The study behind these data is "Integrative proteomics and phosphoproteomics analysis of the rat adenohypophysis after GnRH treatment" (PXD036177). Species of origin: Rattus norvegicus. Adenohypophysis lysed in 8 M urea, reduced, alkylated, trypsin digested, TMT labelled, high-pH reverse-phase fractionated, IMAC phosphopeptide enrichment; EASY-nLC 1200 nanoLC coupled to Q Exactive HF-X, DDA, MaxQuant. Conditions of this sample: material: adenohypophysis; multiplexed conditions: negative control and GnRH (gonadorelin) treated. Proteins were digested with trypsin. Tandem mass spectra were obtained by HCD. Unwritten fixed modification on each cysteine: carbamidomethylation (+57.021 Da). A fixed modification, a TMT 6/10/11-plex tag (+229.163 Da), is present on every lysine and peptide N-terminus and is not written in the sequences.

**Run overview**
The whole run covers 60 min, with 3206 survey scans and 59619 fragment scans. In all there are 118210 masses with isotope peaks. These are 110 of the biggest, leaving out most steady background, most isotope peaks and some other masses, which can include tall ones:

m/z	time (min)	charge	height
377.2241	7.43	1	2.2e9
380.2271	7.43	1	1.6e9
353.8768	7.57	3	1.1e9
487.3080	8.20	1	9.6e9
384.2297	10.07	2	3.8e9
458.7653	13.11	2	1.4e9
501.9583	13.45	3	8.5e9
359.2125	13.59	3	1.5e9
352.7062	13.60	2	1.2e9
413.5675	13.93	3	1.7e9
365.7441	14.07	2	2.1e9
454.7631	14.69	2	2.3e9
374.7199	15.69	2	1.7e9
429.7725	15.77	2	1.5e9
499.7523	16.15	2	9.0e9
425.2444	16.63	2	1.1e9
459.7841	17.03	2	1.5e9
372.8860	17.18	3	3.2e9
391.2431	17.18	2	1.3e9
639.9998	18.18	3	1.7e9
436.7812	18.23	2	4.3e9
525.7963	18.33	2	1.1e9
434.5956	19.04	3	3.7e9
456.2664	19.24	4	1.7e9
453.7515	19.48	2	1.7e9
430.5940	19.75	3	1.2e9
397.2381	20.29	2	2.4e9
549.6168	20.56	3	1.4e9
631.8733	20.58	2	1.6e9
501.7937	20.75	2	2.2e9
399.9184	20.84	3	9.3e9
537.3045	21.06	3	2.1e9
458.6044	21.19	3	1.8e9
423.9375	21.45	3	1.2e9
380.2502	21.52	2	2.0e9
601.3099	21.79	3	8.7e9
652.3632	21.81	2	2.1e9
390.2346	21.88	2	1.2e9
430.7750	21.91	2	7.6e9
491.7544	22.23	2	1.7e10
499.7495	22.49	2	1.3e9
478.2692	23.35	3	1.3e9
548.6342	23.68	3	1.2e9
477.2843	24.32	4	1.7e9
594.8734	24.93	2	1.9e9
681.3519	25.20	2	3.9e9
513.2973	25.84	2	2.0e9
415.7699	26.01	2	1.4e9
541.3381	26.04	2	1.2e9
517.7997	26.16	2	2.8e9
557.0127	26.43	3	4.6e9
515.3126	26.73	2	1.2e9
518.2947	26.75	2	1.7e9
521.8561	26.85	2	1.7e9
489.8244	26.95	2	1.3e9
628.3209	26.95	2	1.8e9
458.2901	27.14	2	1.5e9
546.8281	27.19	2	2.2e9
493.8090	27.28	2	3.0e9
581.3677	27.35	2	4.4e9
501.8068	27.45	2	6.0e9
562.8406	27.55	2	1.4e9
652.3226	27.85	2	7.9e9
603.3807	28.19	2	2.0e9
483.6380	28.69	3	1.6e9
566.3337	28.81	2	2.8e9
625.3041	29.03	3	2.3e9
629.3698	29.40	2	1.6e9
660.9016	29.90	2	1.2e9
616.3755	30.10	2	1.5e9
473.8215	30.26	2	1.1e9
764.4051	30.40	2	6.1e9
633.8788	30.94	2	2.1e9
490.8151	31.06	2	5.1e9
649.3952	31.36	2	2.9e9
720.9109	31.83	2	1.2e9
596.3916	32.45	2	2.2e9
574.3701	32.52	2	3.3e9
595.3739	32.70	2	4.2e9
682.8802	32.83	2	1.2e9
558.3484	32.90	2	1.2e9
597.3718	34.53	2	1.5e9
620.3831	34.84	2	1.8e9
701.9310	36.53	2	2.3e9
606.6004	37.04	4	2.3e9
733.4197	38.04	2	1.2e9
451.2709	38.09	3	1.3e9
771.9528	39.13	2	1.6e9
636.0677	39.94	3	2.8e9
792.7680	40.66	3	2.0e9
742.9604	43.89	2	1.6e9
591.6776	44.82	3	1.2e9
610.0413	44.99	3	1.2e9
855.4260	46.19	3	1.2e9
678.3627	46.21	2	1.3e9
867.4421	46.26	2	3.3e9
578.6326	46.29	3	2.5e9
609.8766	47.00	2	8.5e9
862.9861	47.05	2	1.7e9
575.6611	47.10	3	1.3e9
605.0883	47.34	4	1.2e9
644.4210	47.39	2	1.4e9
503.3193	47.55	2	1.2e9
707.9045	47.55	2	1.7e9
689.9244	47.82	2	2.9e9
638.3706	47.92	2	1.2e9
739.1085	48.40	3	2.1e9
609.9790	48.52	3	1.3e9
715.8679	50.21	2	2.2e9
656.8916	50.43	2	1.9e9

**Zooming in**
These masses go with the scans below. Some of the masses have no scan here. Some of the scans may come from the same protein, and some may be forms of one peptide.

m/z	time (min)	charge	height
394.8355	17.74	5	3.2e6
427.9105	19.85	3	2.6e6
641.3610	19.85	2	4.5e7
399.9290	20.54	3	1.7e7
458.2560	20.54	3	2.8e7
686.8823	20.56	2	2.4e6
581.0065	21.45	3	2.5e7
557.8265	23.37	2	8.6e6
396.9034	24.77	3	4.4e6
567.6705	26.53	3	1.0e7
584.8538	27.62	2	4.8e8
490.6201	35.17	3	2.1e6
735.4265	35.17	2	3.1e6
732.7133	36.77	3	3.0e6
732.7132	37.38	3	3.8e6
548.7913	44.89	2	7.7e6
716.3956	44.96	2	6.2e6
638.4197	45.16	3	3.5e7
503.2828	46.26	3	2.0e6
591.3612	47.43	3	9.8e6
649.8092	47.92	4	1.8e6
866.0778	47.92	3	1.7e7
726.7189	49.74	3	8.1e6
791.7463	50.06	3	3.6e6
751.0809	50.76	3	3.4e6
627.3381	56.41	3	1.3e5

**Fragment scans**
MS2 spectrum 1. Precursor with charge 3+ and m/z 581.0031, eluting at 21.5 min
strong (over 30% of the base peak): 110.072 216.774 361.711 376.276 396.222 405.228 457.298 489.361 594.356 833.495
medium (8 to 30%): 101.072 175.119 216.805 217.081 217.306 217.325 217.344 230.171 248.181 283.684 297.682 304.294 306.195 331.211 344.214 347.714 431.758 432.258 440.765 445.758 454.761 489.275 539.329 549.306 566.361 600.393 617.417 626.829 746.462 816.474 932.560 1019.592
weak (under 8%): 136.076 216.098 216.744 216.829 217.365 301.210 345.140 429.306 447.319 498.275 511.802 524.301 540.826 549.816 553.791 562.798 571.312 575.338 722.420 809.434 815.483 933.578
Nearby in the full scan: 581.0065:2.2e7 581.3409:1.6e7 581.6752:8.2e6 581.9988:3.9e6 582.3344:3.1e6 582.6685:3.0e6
Proposed peptide: NIHQSVSEQIK
ID confidence: probable
Lower-ranked matches: none found
Annotated peaks:
376.28 → y1 +K
489.36 → y2 +I
617.42 → y3 +Q
746.46 → y4 +E
833.50 → y5 +S
932.56 → y6 +V
1019.59 → y7 +S
344.21 → b1 +N
457.30 → b2 +I
594.36 → b3 +H
297.68 → b3++
722.42 → b4 +Q
361.71 → b4++
405.23 → b5++ +S
454.76 → b6++ +V
498.28 → b7++ +S
562.80 → b8++ +E
626.83 → b9++ +Q
600.39 → y3-NH3
815.48 → y5-H2O
816.47 → y5-NH3
396.22 → b5-H2O++
445.76 → b6-H2O++
489.28 → b7-H2O++
553.79 → b8-H2O++
429.31 → a2
566.36 → a3
575.34 → parent-NH3+++
216.10 → int. QS
217.08 → int. SE
345.14 → int. SEQ
101.07 → imm(Q)
110.07 → imm(H)
230.17 → cleaved tag

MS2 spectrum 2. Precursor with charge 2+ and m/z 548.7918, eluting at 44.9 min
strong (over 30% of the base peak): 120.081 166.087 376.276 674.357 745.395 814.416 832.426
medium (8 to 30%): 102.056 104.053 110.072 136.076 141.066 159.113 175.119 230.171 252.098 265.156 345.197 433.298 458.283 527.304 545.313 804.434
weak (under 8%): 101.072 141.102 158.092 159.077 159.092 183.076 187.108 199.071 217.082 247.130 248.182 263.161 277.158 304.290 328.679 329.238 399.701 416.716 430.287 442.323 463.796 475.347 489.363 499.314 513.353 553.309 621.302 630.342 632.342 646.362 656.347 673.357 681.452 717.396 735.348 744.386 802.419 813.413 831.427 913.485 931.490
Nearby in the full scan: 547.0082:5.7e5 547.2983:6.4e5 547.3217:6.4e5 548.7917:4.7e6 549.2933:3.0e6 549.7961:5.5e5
Proposed peptide: DISEASVF
ID confidence: secure
Lower-ranked matches: none found
Annotated peaks:
166.09 → y1 +F
265.16 → y2 +V
345.20 → b1 +D
458.28 → b2 +I
545.31 → b3 +S
674.36 → b4 +E
745.40 → b5 +A
832.43 → b6 +S
931.49 → b7 +V
527.30 → b3-H2O
656.35 → b4-H2O
814.42 → b6-H2O
913.49 → b7-H2O
430.29 → a2
646.36 → a4
717.40 → a5
804.43 → a6
141.07 → int. AS-H2O
159.08 → int. AS
159.11 → int. SV-CO
187.11 → int. SV
199.07 → int. SE-H2O
217.08 → int. SE
102.06 → imm(E)
120.08 → imm(F)
230.17 → cleaved tag

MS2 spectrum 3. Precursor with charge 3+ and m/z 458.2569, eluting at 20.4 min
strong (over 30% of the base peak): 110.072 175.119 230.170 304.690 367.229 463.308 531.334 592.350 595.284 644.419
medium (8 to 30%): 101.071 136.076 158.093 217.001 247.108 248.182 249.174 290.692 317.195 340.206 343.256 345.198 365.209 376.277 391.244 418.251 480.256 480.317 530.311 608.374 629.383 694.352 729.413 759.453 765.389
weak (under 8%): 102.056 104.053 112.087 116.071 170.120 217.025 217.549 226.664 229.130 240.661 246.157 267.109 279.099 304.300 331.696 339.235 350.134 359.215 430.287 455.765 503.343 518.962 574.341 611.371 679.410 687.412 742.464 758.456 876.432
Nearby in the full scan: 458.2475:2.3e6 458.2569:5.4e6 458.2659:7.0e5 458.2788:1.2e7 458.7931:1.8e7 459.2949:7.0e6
Proposed peptide: HLQAVDYAAR
ID confidence: secure
Lower-ranked matches: none found
Annotated peaks:
175.12 → y1 +R
246.16 → y2 +A
317.20 → y3 +A
480.26 → y4 +Y
595.28 → y5 +D
694.35 → y6 +V
765.39 → y7 +A
367.23 → b1 +H
480.32 → b2 +L
240.66 → b2++
608.37 → b3 +Q
304.69 → b3++
679.41 → b4 +A
340.21 → b4++
158.09 → y1-NH3
229.13 → y2-NH3
331.70 → b4-NH3++
339.24 → a1
279.10 → int. DY
350.13 → int. DYA
101.07 → imm(Q)
110.07 → imm(H)
112.09 → imm(R-NH3)
136.08 → imm(Y)
230.17 → cleaved tag
Probable second peptide in the scan: STILHESK, 3+, precursor 458.28. Ions: y1 376.28, b2 418.25, y2 463.31, b3 531.33, y3 592.35, b4 644.42, y4 729.41

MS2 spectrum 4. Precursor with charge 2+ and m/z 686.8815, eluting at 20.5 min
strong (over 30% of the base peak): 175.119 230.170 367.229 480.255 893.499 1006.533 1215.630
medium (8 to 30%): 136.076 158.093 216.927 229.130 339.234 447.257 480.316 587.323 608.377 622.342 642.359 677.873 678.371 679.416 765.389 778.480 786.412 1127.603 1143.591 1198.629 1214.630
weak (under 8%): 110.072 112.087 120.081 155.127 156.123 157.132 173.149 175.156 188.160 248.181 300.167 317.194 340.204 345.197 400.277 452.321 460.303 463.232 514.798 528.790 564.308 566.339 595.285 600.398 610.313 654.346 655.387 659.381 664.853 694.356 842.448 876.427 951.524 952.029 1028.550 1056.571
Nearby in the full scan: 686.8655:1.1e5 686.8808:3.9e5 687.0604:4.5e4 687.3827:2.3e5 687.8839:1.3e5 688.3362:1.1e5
Same neutral mass as scan 3, in a different charge state and at about the same time. The peaks in common include that scan's b3, b4, y1, y3, y4, y5, y6 and y7.
Proposed peptide: HLQAVDYAAR
ID confidence: secure
Lower-ranked matches: none found
Annotated peaks:
175.12 → y1 +R
317.19 → y3 +AA
480.26 → y4 +Y
595.29 → y5 +D
694.36 → y6 +V
765.39 → y7 +A
1006.53 → y9 +LQ
367.23 → b1 +H
480.32 → b2 +L
608.38 → b3 +Q
679.42 → b4 +A
778.48 → b5 +V
893.50 → b6 +D
447.26 → b6++
1056.57 → b7 +Y
528.79 → b7++
1127.60 → b8 +A
564.31 → b8++
1198.63 → b9 +A
158.09 → y1-NH3
229.13 → y2-NH3
300.17 → y3-NH3
463.23 → y4-NH3
876.43 → y8-NH3
339.23 → a1
452.32 → a2
677.87 → parent-H2O++
678.37 → parent-NH3++
110.07 → imm(H)
112.09 → imm(R-NH3)
136.08 → imm(Y)
230.17 → cleaved tag

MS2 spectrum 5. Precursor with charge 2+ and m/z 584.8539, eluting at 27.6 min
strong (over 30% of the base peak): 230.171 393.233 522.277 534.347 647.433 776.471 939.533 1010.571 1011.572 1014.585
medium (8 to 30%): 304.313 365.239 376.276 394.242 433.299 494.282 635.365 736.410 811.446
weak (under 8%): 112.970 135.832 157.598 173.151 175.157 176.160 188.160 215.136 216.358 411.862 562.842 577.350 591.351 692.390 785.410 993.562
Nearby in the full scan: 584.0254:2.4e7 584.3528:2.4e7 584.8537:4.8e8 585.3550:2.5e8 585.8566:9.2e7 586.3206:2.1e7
Proposed peptide: unidentified

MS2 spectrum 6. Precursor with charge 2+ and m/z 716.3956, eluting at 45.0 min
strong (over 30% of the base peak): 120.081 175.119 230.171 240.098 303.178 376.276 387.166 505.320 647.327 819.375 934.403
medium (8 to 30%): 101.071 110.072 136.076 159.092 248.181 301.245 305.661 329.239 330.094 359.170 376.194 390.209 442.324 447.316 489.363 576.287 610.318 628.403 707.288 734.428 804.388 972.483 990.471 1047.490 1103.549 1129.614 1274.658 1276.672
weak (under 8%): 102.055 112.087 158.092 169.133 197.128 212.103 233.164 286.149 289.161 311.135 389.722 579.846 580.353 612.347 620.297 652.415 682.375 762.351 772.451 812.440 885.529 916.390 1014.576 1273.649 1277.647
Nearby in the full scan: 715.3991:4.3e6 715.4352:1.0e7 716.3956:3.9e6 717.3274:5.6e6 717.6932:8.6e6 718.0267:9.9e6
Proposed peptide: VLWSGLEDQR
ID confidence: secure
Lower-ranked matches: none found
Annotated peaks:
175.12 → y1 +R
303.18 → y2 +Q
804.39 → y7
990.47 → y8 +W
1103.55 → y9 +L
329.24 → b1 +V
442.32 → b2 +L
628.40 → b3 +W
772.45 → b5 +SG
885.53 → b6 +L
1014.58 → b7 +E
1129.61 → b8 +D
158.09 → y1-NH3
286.15 → y2-NH3
301.25 → a1
101.07 → imm(Q)
102.06 → imm(E)
112.09 → imm(R-NH3)
159.09 → imm(W)
230.17 → cleaved tag

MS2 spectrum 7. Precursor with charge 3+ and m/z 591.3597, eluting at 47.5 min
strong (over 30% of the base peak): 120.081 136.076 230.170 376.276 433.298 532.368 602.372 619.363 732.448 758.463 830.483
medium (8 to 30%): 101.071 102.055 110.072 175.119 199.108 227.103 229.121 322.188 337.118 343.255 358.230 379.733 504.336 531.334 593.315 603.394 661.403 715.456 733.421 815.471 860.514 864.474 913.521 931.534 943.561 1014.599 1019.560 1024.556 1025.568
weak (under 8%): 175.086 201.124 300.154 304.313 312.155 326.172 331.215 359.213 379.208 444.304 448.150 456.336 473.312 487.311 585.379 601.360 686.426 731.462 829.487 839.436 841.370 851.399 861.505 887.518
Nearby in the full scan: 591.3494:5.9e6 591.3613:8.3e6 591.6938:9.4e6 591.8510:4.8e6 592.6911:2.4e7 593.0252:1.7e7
Proposed peptide: TISALDLAPEVGK
ID confidence: secure
Lower-ranked matches: none found
Annotated peaks:
376.28 → y1 +K
433.30 → y2 +G
532.37 → y3 +V
661.40 → y4 +E
758.46 → y5 +P
379.73 → y5++
829.49 → y6 +A
331.22 → b1 +T
444.30 → b2 +I
531.33 → b3 +S
602.37 → b4 +A
715.46 → b5 +L
830.48 → b6 +D
943.56 → b7 +L
1014.60 → b8 +A
300.15 → int. ALD
326.17 → int. PEV
102.06 → imm(E)
230.17 → cleaved tag

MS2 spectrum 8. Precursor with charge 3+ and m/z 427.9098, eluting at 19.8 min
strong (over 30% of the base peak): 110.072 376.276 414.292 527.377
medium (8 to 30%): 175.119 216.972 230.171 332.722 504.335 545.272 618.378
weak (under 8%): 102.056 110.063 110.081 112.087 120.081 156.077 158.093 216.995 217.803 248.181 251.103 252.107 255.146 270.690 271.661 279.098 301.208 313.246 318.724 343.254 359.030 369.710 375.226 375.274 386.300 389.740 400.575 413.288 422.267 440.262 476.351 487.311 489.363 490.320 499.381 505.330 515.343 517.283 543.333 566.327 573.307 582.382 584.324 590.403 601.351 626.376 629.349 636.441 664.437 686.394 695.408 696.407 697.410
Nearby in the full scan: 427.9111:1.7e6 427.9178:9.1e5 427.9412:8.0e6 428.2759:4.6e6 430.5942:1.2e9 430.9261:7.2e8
Proposed peptide: EGEM[Oxidation]TLK
ID confidence: probable
Lower-ranked matches: none found
Annotated peaks:
376.28 → y1 +K
489.36 → y2 +L
590.40 → y3 +T
545.27 → b3 +EGE
517.28 → a3
102.06 → imm(E)
230.17 → cleaved tag

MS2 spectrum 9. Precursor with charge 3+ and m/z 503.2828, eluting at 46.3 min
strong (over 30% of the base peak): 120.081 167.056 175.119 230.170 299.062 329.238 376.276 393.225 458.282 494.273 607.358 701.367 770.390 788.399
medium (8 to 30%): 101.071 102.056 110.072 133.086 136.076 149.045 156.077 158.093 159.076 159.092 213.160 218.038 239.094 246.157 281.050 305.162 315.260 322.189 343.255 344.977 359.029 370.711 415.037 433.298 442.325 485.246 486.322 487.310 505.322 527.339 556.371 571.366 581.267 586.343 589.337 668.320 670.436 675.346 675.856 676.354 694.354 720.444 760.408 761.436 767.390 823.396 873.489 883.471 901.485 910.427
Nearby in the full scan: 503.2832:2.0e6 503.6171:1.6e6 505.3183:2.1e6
Proposed peptide: VEQDSLLTAFR
ID confidence: secure
Lower-ranked matches: none found
Annotated peaks:
175.12 → y1 +R
322.19 → y2 +F
393.23 → y3 +A
494.27 → y4 +T
607.36 → y5 +L
720.44 → y6 +L
329.24 → b1 +V
458.28 → b2 +E
586.34 → b3 +Q
701.37 → b4 +D
788.40 → b5 +S
901.49 → b6 +L
158.09 → y1-NH3
305.16 → y2-NH3
770.39 → b5-H2O
883.47 → b6-H2O
760.41 → a5
873.49 → a6
101.07 → imm(Q)
102.06 → imm(E)
120.08 → imm(F)
230.17 → cleaved tag

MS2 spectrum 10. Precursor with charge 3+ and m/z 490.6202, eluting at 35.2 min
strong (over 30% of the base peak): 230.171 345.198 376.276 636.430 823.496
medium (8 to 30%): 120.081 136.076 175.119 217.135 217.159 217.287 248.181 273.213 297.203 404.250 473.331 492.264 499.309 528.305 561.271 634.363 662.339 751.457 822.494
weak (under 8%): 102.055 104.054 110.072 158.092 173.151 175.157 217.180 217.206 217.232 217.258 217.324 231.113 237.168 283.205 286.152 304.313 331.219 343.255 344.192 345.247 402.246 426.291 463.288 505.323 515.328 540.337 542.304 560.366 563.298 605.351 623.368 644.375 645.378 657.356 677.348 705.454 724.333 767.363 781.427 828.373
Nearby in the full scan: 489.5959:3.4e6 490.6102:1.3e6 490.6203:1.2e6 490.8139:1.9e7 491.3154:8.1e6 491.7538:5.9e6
Proposed peptide: TPAYFTSPK
ID confidence: probable
Lower-ranked matches: none found
Annotated peaks:
376.28 → y1 +K
473.33 → y2 +P
237.17 → y2++
560.37 → y3 +S
331.22 → b1 +T
499.31 → b3 +PA
120.08 → imm(F)
136.08 → imm(Y)
230.17 → cleaved tag
Probable second peptide in the scan: SEDYVELVQR, 3+, precursor 489.60. Ions: y1 175.12, y3 402.25, y4 515.33, b3 561.27, y5 644.38, b4 724.33

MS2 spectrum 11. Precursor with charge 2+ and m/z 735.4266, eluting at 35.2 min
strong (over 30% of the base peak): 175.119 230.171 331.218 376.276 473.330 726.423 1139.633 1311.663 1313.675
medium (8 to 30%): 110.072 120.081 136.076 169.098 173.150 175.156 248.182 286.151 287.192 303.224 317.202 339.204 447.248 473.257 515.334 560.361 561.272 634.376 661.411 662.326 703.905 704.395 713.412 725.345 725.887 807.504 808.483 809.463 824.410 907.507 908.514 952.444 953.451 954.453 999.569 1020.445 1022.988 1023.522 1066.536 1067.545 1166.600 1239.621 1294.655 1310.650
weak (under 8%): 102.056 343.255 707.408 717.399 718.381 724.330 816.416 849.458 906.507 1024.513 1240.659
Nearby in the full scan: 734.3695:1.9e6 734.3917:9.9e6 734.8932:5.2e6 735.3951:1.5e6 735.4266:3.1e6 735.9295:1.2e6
The same neutral mass as scan 10, at another charge and at about the same time. The peaks in common include scan 10's b1, y1, y2 and y3.
Proposed peptide: TPAYFTSPK
ID confidence: secure
Lower-ranked matches: none found
Annotated peaks:
376.28 → y1 +K
473.33 → y2 +P
560.36 → y3 +S
661.41 → y4 +T
808.48 → y5 +F
1139.63 → y8 +PAY
331.22 → b1 +T
303.22 → a1
726.42 → parent-H2O++
120.08 → imm(F)
136.08 → imm(Y)
230.17 → cleaved tag
Probable second peptide in the scan: SEDYVELVQR, 2+, precursor 733.89. Ions: y1 175.12, y4 515.33, b3 561.27, y7 906.51, b6 952.44

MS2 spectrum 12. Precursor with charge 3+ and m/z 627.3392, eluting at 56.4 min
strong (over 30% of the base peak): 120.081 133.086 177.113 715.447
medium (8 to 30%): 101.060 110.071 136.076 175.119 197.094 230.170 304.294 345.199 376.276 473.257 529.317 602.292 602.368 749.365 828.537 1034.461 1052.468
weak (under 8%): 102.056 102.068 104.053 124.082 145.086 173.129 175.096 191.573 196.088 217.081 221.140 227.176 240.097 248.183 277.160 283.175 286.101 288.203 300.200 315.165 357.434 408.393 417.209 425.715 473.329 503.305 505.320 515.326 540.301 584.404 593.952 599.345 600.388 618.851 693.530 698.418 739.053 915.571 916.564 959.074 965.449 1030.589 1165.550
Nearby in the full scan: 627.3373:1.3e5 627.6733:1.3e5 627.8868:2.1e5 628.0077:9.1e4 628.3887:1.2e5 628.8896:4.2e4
Proposed peptide: N[Deamidated]GAEFTDSLISNLLR
ID confidence: secure
Lower-ranked matches: none found
Annotated peaks:
175.12 → y1 +R
288.20 → y2 +L
515.33 → y4 +NL
602.37 → y5 +S
715.45 → y6 +I
828.54 → y7 +L
915.57 → y8 +S
1030.59 → y9 +D
345.20 → b1 +N[Deamidated]
473.26 → b3 +GA
602.29 → b4 +E
749.37 → b5 +F
965.45 → b7 +TD
1052.47 → b8 +S
1165.55 → b9 +L
698.42 → y6-NH3
1034.46 → b8-H2O
217.08 → int. TD
227.18 → int. LI
315.17 → int. ISN
102.06 → imm(E)
120.08 → imm(F)
230.17 → cleaved tag

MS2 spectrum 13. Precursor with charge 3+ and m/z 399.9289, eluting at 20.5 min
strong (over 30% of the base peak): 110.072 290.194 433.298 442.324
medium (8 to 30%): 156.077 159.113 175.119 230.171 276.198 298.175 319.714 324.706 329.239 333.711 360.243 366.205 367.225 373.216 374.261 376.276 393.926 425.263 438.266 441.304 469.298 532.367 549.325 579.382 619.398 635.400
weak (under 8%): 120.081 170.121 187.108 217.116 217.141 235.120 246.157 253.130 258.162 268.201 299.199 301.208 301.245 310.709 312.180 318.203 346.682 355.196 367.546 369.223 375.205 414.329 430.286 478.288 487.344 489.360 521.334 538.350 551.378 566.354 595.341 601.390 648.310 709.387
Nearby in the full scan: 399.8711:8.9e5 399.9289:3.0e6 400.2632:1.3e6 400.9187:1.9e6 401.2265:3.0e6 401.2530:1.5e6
Proposed peptide: VIHSVGK
ID confidence: secure
Lower-ranked matches: none found
Annotated peaks:
376.28 → y1 +K
433.30 → y2 +G
532.37 → y3 +V
619.40 → y4 +S
329.24 → b1 +V
442.32 → b2 +I
579.38 → b3 +H
290.19 → b3++
333.71 → b4++ +S
601.39 → y4-H2O
324.71 → b4-H2O++
301.25 → a1
414.33 → a2
393.93 → parent-H2O+++
159.11 → int. SV-CO
187.11 → int. SV
110.07 → imm(H)
230.17 → cleaved tag

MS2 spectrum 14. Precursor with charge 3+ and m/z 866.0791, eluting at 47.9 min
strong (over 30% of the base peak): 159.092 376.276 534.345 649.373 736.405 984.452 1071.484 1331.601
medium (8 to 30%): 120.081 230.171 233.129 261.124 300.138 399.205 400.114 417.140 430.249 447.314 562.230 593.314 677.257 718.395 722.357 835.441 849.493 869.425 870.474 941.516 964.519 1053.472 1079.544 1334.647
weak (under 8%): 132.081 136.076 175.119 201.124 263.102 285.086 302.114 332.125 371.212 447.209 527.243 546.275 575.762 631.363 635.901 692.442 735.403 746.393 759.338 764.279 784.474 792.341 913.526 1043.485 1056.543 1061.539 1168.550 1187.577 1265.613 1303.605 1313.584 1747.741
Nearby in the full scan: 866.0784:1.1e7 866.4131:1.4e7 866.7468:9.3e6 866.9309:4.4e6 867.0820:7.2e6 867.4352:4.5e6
Proposed peptide: AEYEFDSPYWDDISDSAK
ID confidence: secure
Lower-ranked matches: none found
Annotated peaks:
376.28 → y1 +K
447.31 → y2 +A
534.35 → y3 +S
649.37 → y4 +D
736.41 → y5 +S
849.49 → y6 +I
964.52 → y7 +D
1079.54 → y8 +D
1265.61 → y9 +W
430.25 → b2 +AE
593.31 → b3 +Y
722.36 → b4 +E
869.43 → b5 +F
984.45 → b6 +D
1071.48 → b7 +S
1331.60 → b9 +PY
1747.74 → b12 +WDD
631.36 → y4-H2O
718.40 → y5-H2O
1061.54 → y8-H2O
1053.47 → b7-H2O
1313.58 → b9-H2O
1043.49 → a7
1303.61 → a9
201.12 → int. IS
233.13 → int. PY-CO
261.12 → int. PY
263.10 → int. FD
302.11 → int. WD
417.14 → int. WDD
562.23 → int. PYWD
677.26 → int. PYWDD
120.08 → imm(F)
136.08 → imm(Y)
159.09 → imm(W)
230.17 → cleaved tag

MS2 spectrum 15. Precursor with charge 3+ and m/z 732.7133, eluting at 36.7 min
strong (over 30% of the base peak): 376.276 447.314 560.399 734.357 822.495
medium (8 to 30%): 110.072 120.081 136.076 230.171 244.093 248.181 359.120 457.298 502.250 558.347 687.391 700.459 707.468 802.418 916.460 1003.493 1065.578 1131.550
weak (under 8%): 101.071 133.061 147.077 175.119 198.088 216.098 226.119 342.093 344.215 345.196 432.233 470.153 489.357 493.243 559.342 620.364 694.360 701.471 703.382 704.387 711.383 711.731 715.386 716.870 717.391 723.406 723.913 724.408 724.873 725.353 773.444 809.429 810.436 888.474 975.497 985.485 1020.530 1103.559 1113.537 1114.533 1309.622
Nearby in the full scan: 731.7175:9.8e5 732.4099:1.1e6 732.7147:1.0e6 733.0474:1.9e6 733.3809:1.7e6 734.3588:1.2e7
Proposed peptide: NLTEDNSQN[Deamidated]QDFIAK
ID confidence: uncertain
Lower-ranked matches: NLTEDNSQNQ[Deamidated]DFIAK - uncertain
The peaks do not settle the modification site.
Annotated peaks (first sequence):
376.28 → y1 +K
447.31 → y2 +A
560.40 → y3 +I
707.47 → y4 +F
822.50 → y5 +D
1065.58 → y7 +N[Deamidated]Q
344.22 → b1 +N
457.30 → b2 +L
558.35 → b3 +T
687.39 → b4 +E
802.42 → b5 +D
916.46 → b6 +N
1003.49 → b7 +S
1131.55 → b8 +Q
985.49 → b7-H2O
1113.54 → b8-H2O
1114.53 → b8-NH3
975.50 → a7
1103.56 → a8
198.09 → int. SQ-H2O
216.10 → int. SQ
244.09 → int. QN[Deamidated]
359.12 → int. EDN
101.07 → imm(Q)
120.08 → imm(F)
230.17 → cleaved tag

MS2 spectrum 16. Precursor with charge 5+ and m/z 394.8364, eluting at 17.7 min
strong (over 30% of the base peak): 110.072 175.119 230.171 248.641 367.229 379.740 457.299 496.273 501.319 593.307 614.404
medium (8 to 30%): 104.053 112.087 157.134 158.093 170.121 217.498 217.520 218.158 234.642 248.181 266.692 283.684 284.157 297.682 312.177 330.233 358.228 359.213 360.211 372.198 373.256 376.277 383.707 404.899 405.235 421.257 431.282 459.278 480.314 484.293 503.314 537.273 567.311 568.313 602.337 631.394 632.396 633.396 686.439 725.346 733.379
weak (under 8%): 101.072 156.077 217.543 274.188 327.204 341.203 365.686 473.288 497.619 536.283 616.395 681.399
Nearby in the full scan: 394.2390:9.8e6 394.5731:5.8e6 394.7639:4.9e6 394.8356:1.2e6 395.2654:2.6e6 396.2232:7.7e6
Proposed peptide: HLMEKDPEKR
ID confidence: probable
Lower-ranked matches: none found
Annotated peaks:
175.12 → y1 +R
266.69 → y2++ +K
379.74 → y4++ +PE
497.62 → y8+++
367.23 → b1 +H
480.31 → b2 +L
404.90 → b6+++
158.09 → y1-NH3
602.34 → int. EKD
733.38 → int. MEKD
104.05 → imm(M)
110.07 → imm(H)
112.09 → imm(R-NH3)
230.17 → cleaved tag
405.24 → b6+++ isotope

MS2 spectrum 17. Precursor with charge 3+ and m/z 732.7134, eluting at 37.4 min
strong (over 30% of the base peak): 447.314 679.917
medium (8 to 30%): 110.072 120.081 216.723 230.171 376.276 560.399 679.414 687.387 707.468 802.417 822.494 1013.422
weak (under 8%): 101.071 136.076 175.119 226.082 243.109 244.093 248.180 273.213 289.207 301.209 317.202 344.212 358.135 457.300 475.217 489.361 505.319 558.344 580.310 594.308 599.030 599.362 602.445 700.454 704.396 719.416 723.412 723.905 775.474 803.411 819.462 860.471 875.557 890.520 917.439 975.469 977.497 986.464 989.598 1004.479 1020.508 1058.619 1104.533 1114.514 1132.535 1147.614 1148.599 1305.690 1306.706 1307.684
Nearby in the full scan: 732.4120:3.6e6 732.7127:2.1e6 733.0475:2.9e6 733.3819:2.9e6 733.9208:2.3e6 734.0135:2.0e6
Proposed peptide: NLTEDN[Deamidated]SQNQDFIAK
ID confidence: secure
Lower-ranked matches: none found
Annotated peaks:
376.28 → y1 +K
447.31 → y2 +A
560.40 → y3 +I
707.47 → y4 +F
822.49 → y5 +D
344.21 → b1 +N
457.30 → b2 +L
558.34 → b3 +T
687.39 → b4 +E
802.42 → b5 +D
917.44 → b6 +N[Deamidated]
1004.48 → b7 +S
1132.54 → b8 +Q
986.46 → b7-H2O
1114.51 → b8-H2O
1104.53 → a8
358.14 → int. NQD
101.07 → imm(Q)
120.08 → imm(F)
230.17 → cleaved tag

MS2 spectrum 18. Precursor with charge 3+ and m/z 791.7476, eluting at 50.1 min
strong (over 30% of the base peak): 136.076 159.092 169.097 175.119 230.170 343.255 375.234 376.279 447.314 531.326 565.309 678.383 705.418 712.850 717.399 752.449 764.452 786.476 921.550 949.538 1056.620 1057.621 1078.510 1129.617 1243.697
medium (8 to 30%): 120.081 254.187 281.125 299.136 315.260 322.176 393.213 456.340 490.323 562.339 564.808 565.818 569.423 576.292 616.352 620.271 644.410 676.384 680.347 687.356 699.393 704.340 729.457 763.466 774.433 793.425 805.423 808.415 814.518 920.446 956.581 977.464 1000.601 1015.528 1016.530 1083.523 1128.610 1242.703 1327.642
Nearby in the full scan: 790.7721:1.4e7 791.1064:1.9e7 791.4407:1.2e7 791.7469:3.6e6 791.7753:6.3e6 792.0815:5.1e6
Proposed peptide: ILLCGYPPFYDENDAK
ID confidence: secure
Lower-ranked matches: none found
Annotated peaks:
376.28 → y1 +K
447.31 → y2 +A
562.34 → y3 +D
676.38 → y4 +N
805.42 → y5 +E
920.45 → y6 +D
1083.52 → y7 +Y
1327.64 → y9 +PF
712.85 → y10++ +P
343.26 → b1 +I
456.34 → b2 +L
569.42 → b3 +L
729.46 → b4 +C
786.48 → b5 +G
949.54 → b6 +Y
704.34 → y10-NH3++
315.26 → a1
921.55 → a6
620.27 → int. PPFYD
120.08 → imm(F)
136.08 → imm(Y)
230.17 → cleaved tag

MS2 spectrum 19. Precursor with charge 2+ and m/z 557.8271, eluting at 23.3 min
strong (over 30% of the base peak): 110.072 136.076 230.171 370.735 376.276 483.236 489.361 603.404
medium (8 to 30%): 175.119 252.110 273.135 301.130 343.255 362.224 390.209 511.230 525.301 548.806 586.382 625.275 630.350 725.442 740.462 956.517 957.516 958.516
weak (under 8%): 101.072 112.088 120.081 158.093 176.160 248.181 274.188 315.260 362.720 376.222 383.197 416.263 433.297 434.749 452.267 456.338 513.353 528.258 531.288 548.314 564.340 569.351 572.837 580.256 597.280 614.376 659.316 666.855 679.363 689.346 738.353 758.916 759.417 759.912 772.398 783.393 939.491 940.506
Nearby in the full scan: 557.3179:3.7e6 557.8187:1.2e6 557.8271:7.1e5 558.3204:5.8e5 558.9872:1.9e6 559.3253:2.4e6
Proposed peptide: LIGPDSQR
ID confidence: probable
Lower-ranked matches: none found
Annotated peaks:
175.12 → y1 +R
390.21 → y3 +SQ
659.32 → y6 +GPD
772.40 → y7 +I
343.26 → b1 +L
456.34 → b2 +I
513.35 → b3 +G
725.44 → b5 +PD
158.09 → y1-NH3
315.26 → a1
101.07 → imm(Q)
112.09 → imm(R-NH3)
230.17 → cleaved tag

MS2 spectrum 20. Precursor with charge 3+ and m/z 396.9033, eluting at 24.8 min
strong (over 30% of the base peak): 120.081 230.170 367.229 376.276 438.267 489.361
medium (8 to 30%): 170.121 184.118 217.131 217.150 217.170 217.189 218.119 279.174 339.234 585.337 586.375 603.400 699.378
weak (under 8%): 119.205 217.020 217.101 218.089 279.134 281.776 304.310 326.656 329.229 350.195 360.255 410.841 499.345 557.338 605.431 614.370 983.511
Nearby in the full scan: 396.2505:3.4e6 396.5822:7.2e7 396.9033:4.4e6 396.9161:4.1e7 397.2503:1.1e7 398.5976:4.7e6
Proposed peptide: HAFGGNK
ID confidence: probable
Lower-ranked matches: none found
Annotated peaks:
376.28 → y1 +K
367.23 → b1 +H
184.12 → b1++
438.27 → b2 +A
585.34 → b3 +F
699.38 → b5 +GG
350.20 → b5++
339.23 → a1
557.34 → a3
120.08 → imm(F)
230.17 → cleaved tag

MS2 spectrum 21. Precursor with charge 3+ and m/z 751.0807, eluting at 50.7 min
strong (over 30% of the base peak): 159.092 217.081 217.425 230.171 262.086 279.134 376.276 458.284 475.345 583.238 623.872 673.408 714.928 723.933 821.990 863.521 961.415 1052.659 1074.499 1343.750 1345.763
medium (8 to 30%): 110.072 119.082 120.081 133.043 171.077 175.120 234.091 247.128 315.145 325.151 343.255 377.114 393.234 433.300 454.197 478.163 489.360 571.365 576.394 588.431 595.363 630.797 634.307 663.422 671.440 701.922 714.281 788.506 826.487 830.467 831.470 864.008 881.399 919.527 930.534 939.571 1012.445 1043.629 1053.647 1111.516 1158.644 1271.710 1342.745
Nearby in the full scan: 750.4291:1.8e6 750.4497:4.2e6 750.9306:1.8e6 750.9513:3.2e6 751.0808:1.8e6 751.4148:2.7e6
Proposed peptide: DLGPTLLIHGVTPVTCTDL
ID confidence: secure
Lower-ranked matches: none found
Annotated peaks:
247.13 → y2 +DL
458.28 → b2 +DL
826.49 → b6
939.57 → b7 +L
1052.66 → b8 +I
595.36 → b9++ +H
623.87 → b10++ +G
673.41 → b11++ +V
723.93 → b12++ +T
821.99 → b14++ +PV
714.93 → b12-H2O++
863.52 → b15-H2O++
377.11 → int. CTD
478.16 → int. TCTD
110.07 → imm(H)
133.04 → imm(C(cam))
230.17 → cleaved tag

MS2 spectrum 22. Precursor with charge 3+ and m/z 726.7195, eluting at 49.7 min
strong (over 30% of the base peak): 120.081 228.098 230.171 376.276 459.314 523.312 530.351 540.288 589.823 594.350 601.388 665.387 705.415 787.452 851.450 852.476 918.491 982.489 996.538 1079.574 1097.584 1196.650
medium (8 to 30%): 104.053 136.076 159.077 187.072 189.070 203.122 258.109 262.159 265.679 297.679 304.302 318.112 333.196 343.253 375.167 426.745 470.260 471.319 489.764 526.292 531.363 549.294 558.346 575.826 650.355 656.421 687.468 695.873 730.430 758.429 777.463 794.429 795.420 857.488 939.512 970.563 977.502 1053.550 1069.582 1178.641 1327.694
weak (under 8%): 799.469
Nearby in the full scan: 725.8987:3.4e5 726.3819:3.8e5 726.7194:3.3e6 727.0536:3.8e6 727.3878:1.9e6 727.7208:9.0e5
Proposed peptide: LQSFFSGTVMGEAAM[Oxidation]K
ID confidence: secure
Lower-ranked matches: none found
Annotated peaks:
376.28 → y1 +K
523.31 → y2 +M[Oxidation]
262.16 → y2++
594.35 → y3 +A
297.68 → y3++
665.39 → y4 +A
333.20 → y4++
794.43 → y5 +E
851.45 → y6 +G
982.49 → y7 +M
343.25 → b1 +L
471.32 → b2 +Q
558.35 → b3 +S
705.42 → b4 +F
852.48 → b5 +F
939.51 → b6 +S
996.54 → b7 +G
1097.58 → b8 +T
1196.65 → b9 +V
1327.69 → b10 +M
459.31 → y2-CH4SO
265.68 → y3-CH4SO++
601.39 → y4-CH4SO
730.43 → y5-CH4SO
787.45 → y6-CH4SO
918.49 → y7-CH4SO
1079.57 → b8-H2O
1178.64 → b9-H2O
530.35 → a3
1069.58 → a8
159.08 → int. GT
187.07 → int. GE
189.07 → int. MG
258.11 → int. GEA
318.11 → int. MGE
104.05 → imm(M)
120.08 → imm(F)
230.17 → cleaved tag

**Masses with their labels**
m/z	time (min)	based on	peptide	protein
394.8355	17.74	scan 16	HLMEKDPEKR	Camk1
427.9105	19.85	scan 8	EGEM[Oxidation]TLK	Psma4
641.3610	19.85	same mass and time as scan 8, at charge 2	EGEM[Oxidation]TLK	Psma4
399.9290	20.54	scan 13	VIHSVGK	Atxn10
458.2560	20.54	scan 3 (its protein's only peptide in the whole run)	HLQAVDYAAR	Sv2a (rests on one peptide)
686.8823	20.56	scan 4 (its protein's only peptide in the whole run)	HLQAVDYAAR	Sv2a (rests on one peptide)
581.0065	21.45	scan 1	NIHQSVSEQIK	Camk1
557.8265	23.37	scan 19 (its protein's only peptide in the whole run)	LIGPDSQR	Ptcd3 (rests on one peptide)
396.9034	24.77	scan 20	HAFGGNK	Dhx8
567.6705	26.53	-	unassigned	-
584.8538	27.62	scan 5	unassigned	-
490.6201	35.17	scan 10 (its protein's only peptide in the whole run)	TPAYFTSPK	Hs3st1 (rests on one peptide)
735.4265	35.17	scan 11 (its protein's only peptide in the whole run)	TPAYFTSPK	Hs3st1 (rests on one peptide)
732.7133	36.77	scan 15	NLTEDNSQN[Deamidated]QDFIAK (site uncertain)	Atxn10
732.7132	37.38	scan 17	NLTEDN[Deamidated]SQNQDFIAK	Atxn10
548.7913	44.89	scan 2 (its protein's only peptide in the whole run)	DISEASVF	Rps26 (rests on one peptide)
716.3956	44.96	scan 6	VLWSGLEDQR	Itga3
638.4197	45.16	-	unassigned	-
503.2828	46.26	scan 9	VEQDSLLTAFR	Atxn10
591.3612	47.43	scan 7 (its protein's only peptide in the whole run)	TISALDLAPEVGK	Wdr54 (rests on one peptide)
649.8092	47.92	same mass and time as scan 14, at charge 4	AEYEFDSPYWDDISDSAK	Camk1
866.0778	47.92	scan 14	AEYEFDSPYWDDISDSAK	Camk1
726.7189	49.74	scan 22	LQSFFSGTVMGEAAM[Oxidation]K	Itga3
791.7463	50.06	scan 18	ILLCGYPPFYDENDAK	Camk1
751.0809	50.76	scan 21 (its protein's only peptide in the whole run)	DLGPTLLIHGVTPVTCTDL	Slc12a9 (rests on one peptide)
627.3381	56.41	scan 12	N[Deamidated]GAEFTDSLISNLLR	Dhx8

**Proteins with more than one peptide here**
- Scans 1, 14, 16 and 18: 4 peptides of Calcium/calmodulin-dependent protein kinase type 1 (Camk1, Q63450). These scans cover residues 210-225, 233-250, 255-264 and 285-295 of its 374 residues.
- Scans 6 and 22: 2 peptides of Integrin alpha 3 variant B (Itga3, I4DUB5). These scans cover residues 147-156 and 772-787 of its 1067 residues.
- Scans 9, 13, 15 and 17: 3 peptides of Ataxin-10 (Atxn10, Q9ER24). These scans cover residues 123-133, 339-345 and 424-438 of its 475 residues.
- Scans 12 and 20: 2 peptides of ATP-dependent RNA helicase DHX8 (Dhx8, A0A0G2K283). These scans cover residues 73-87 and 563-569 of its 1244 residues.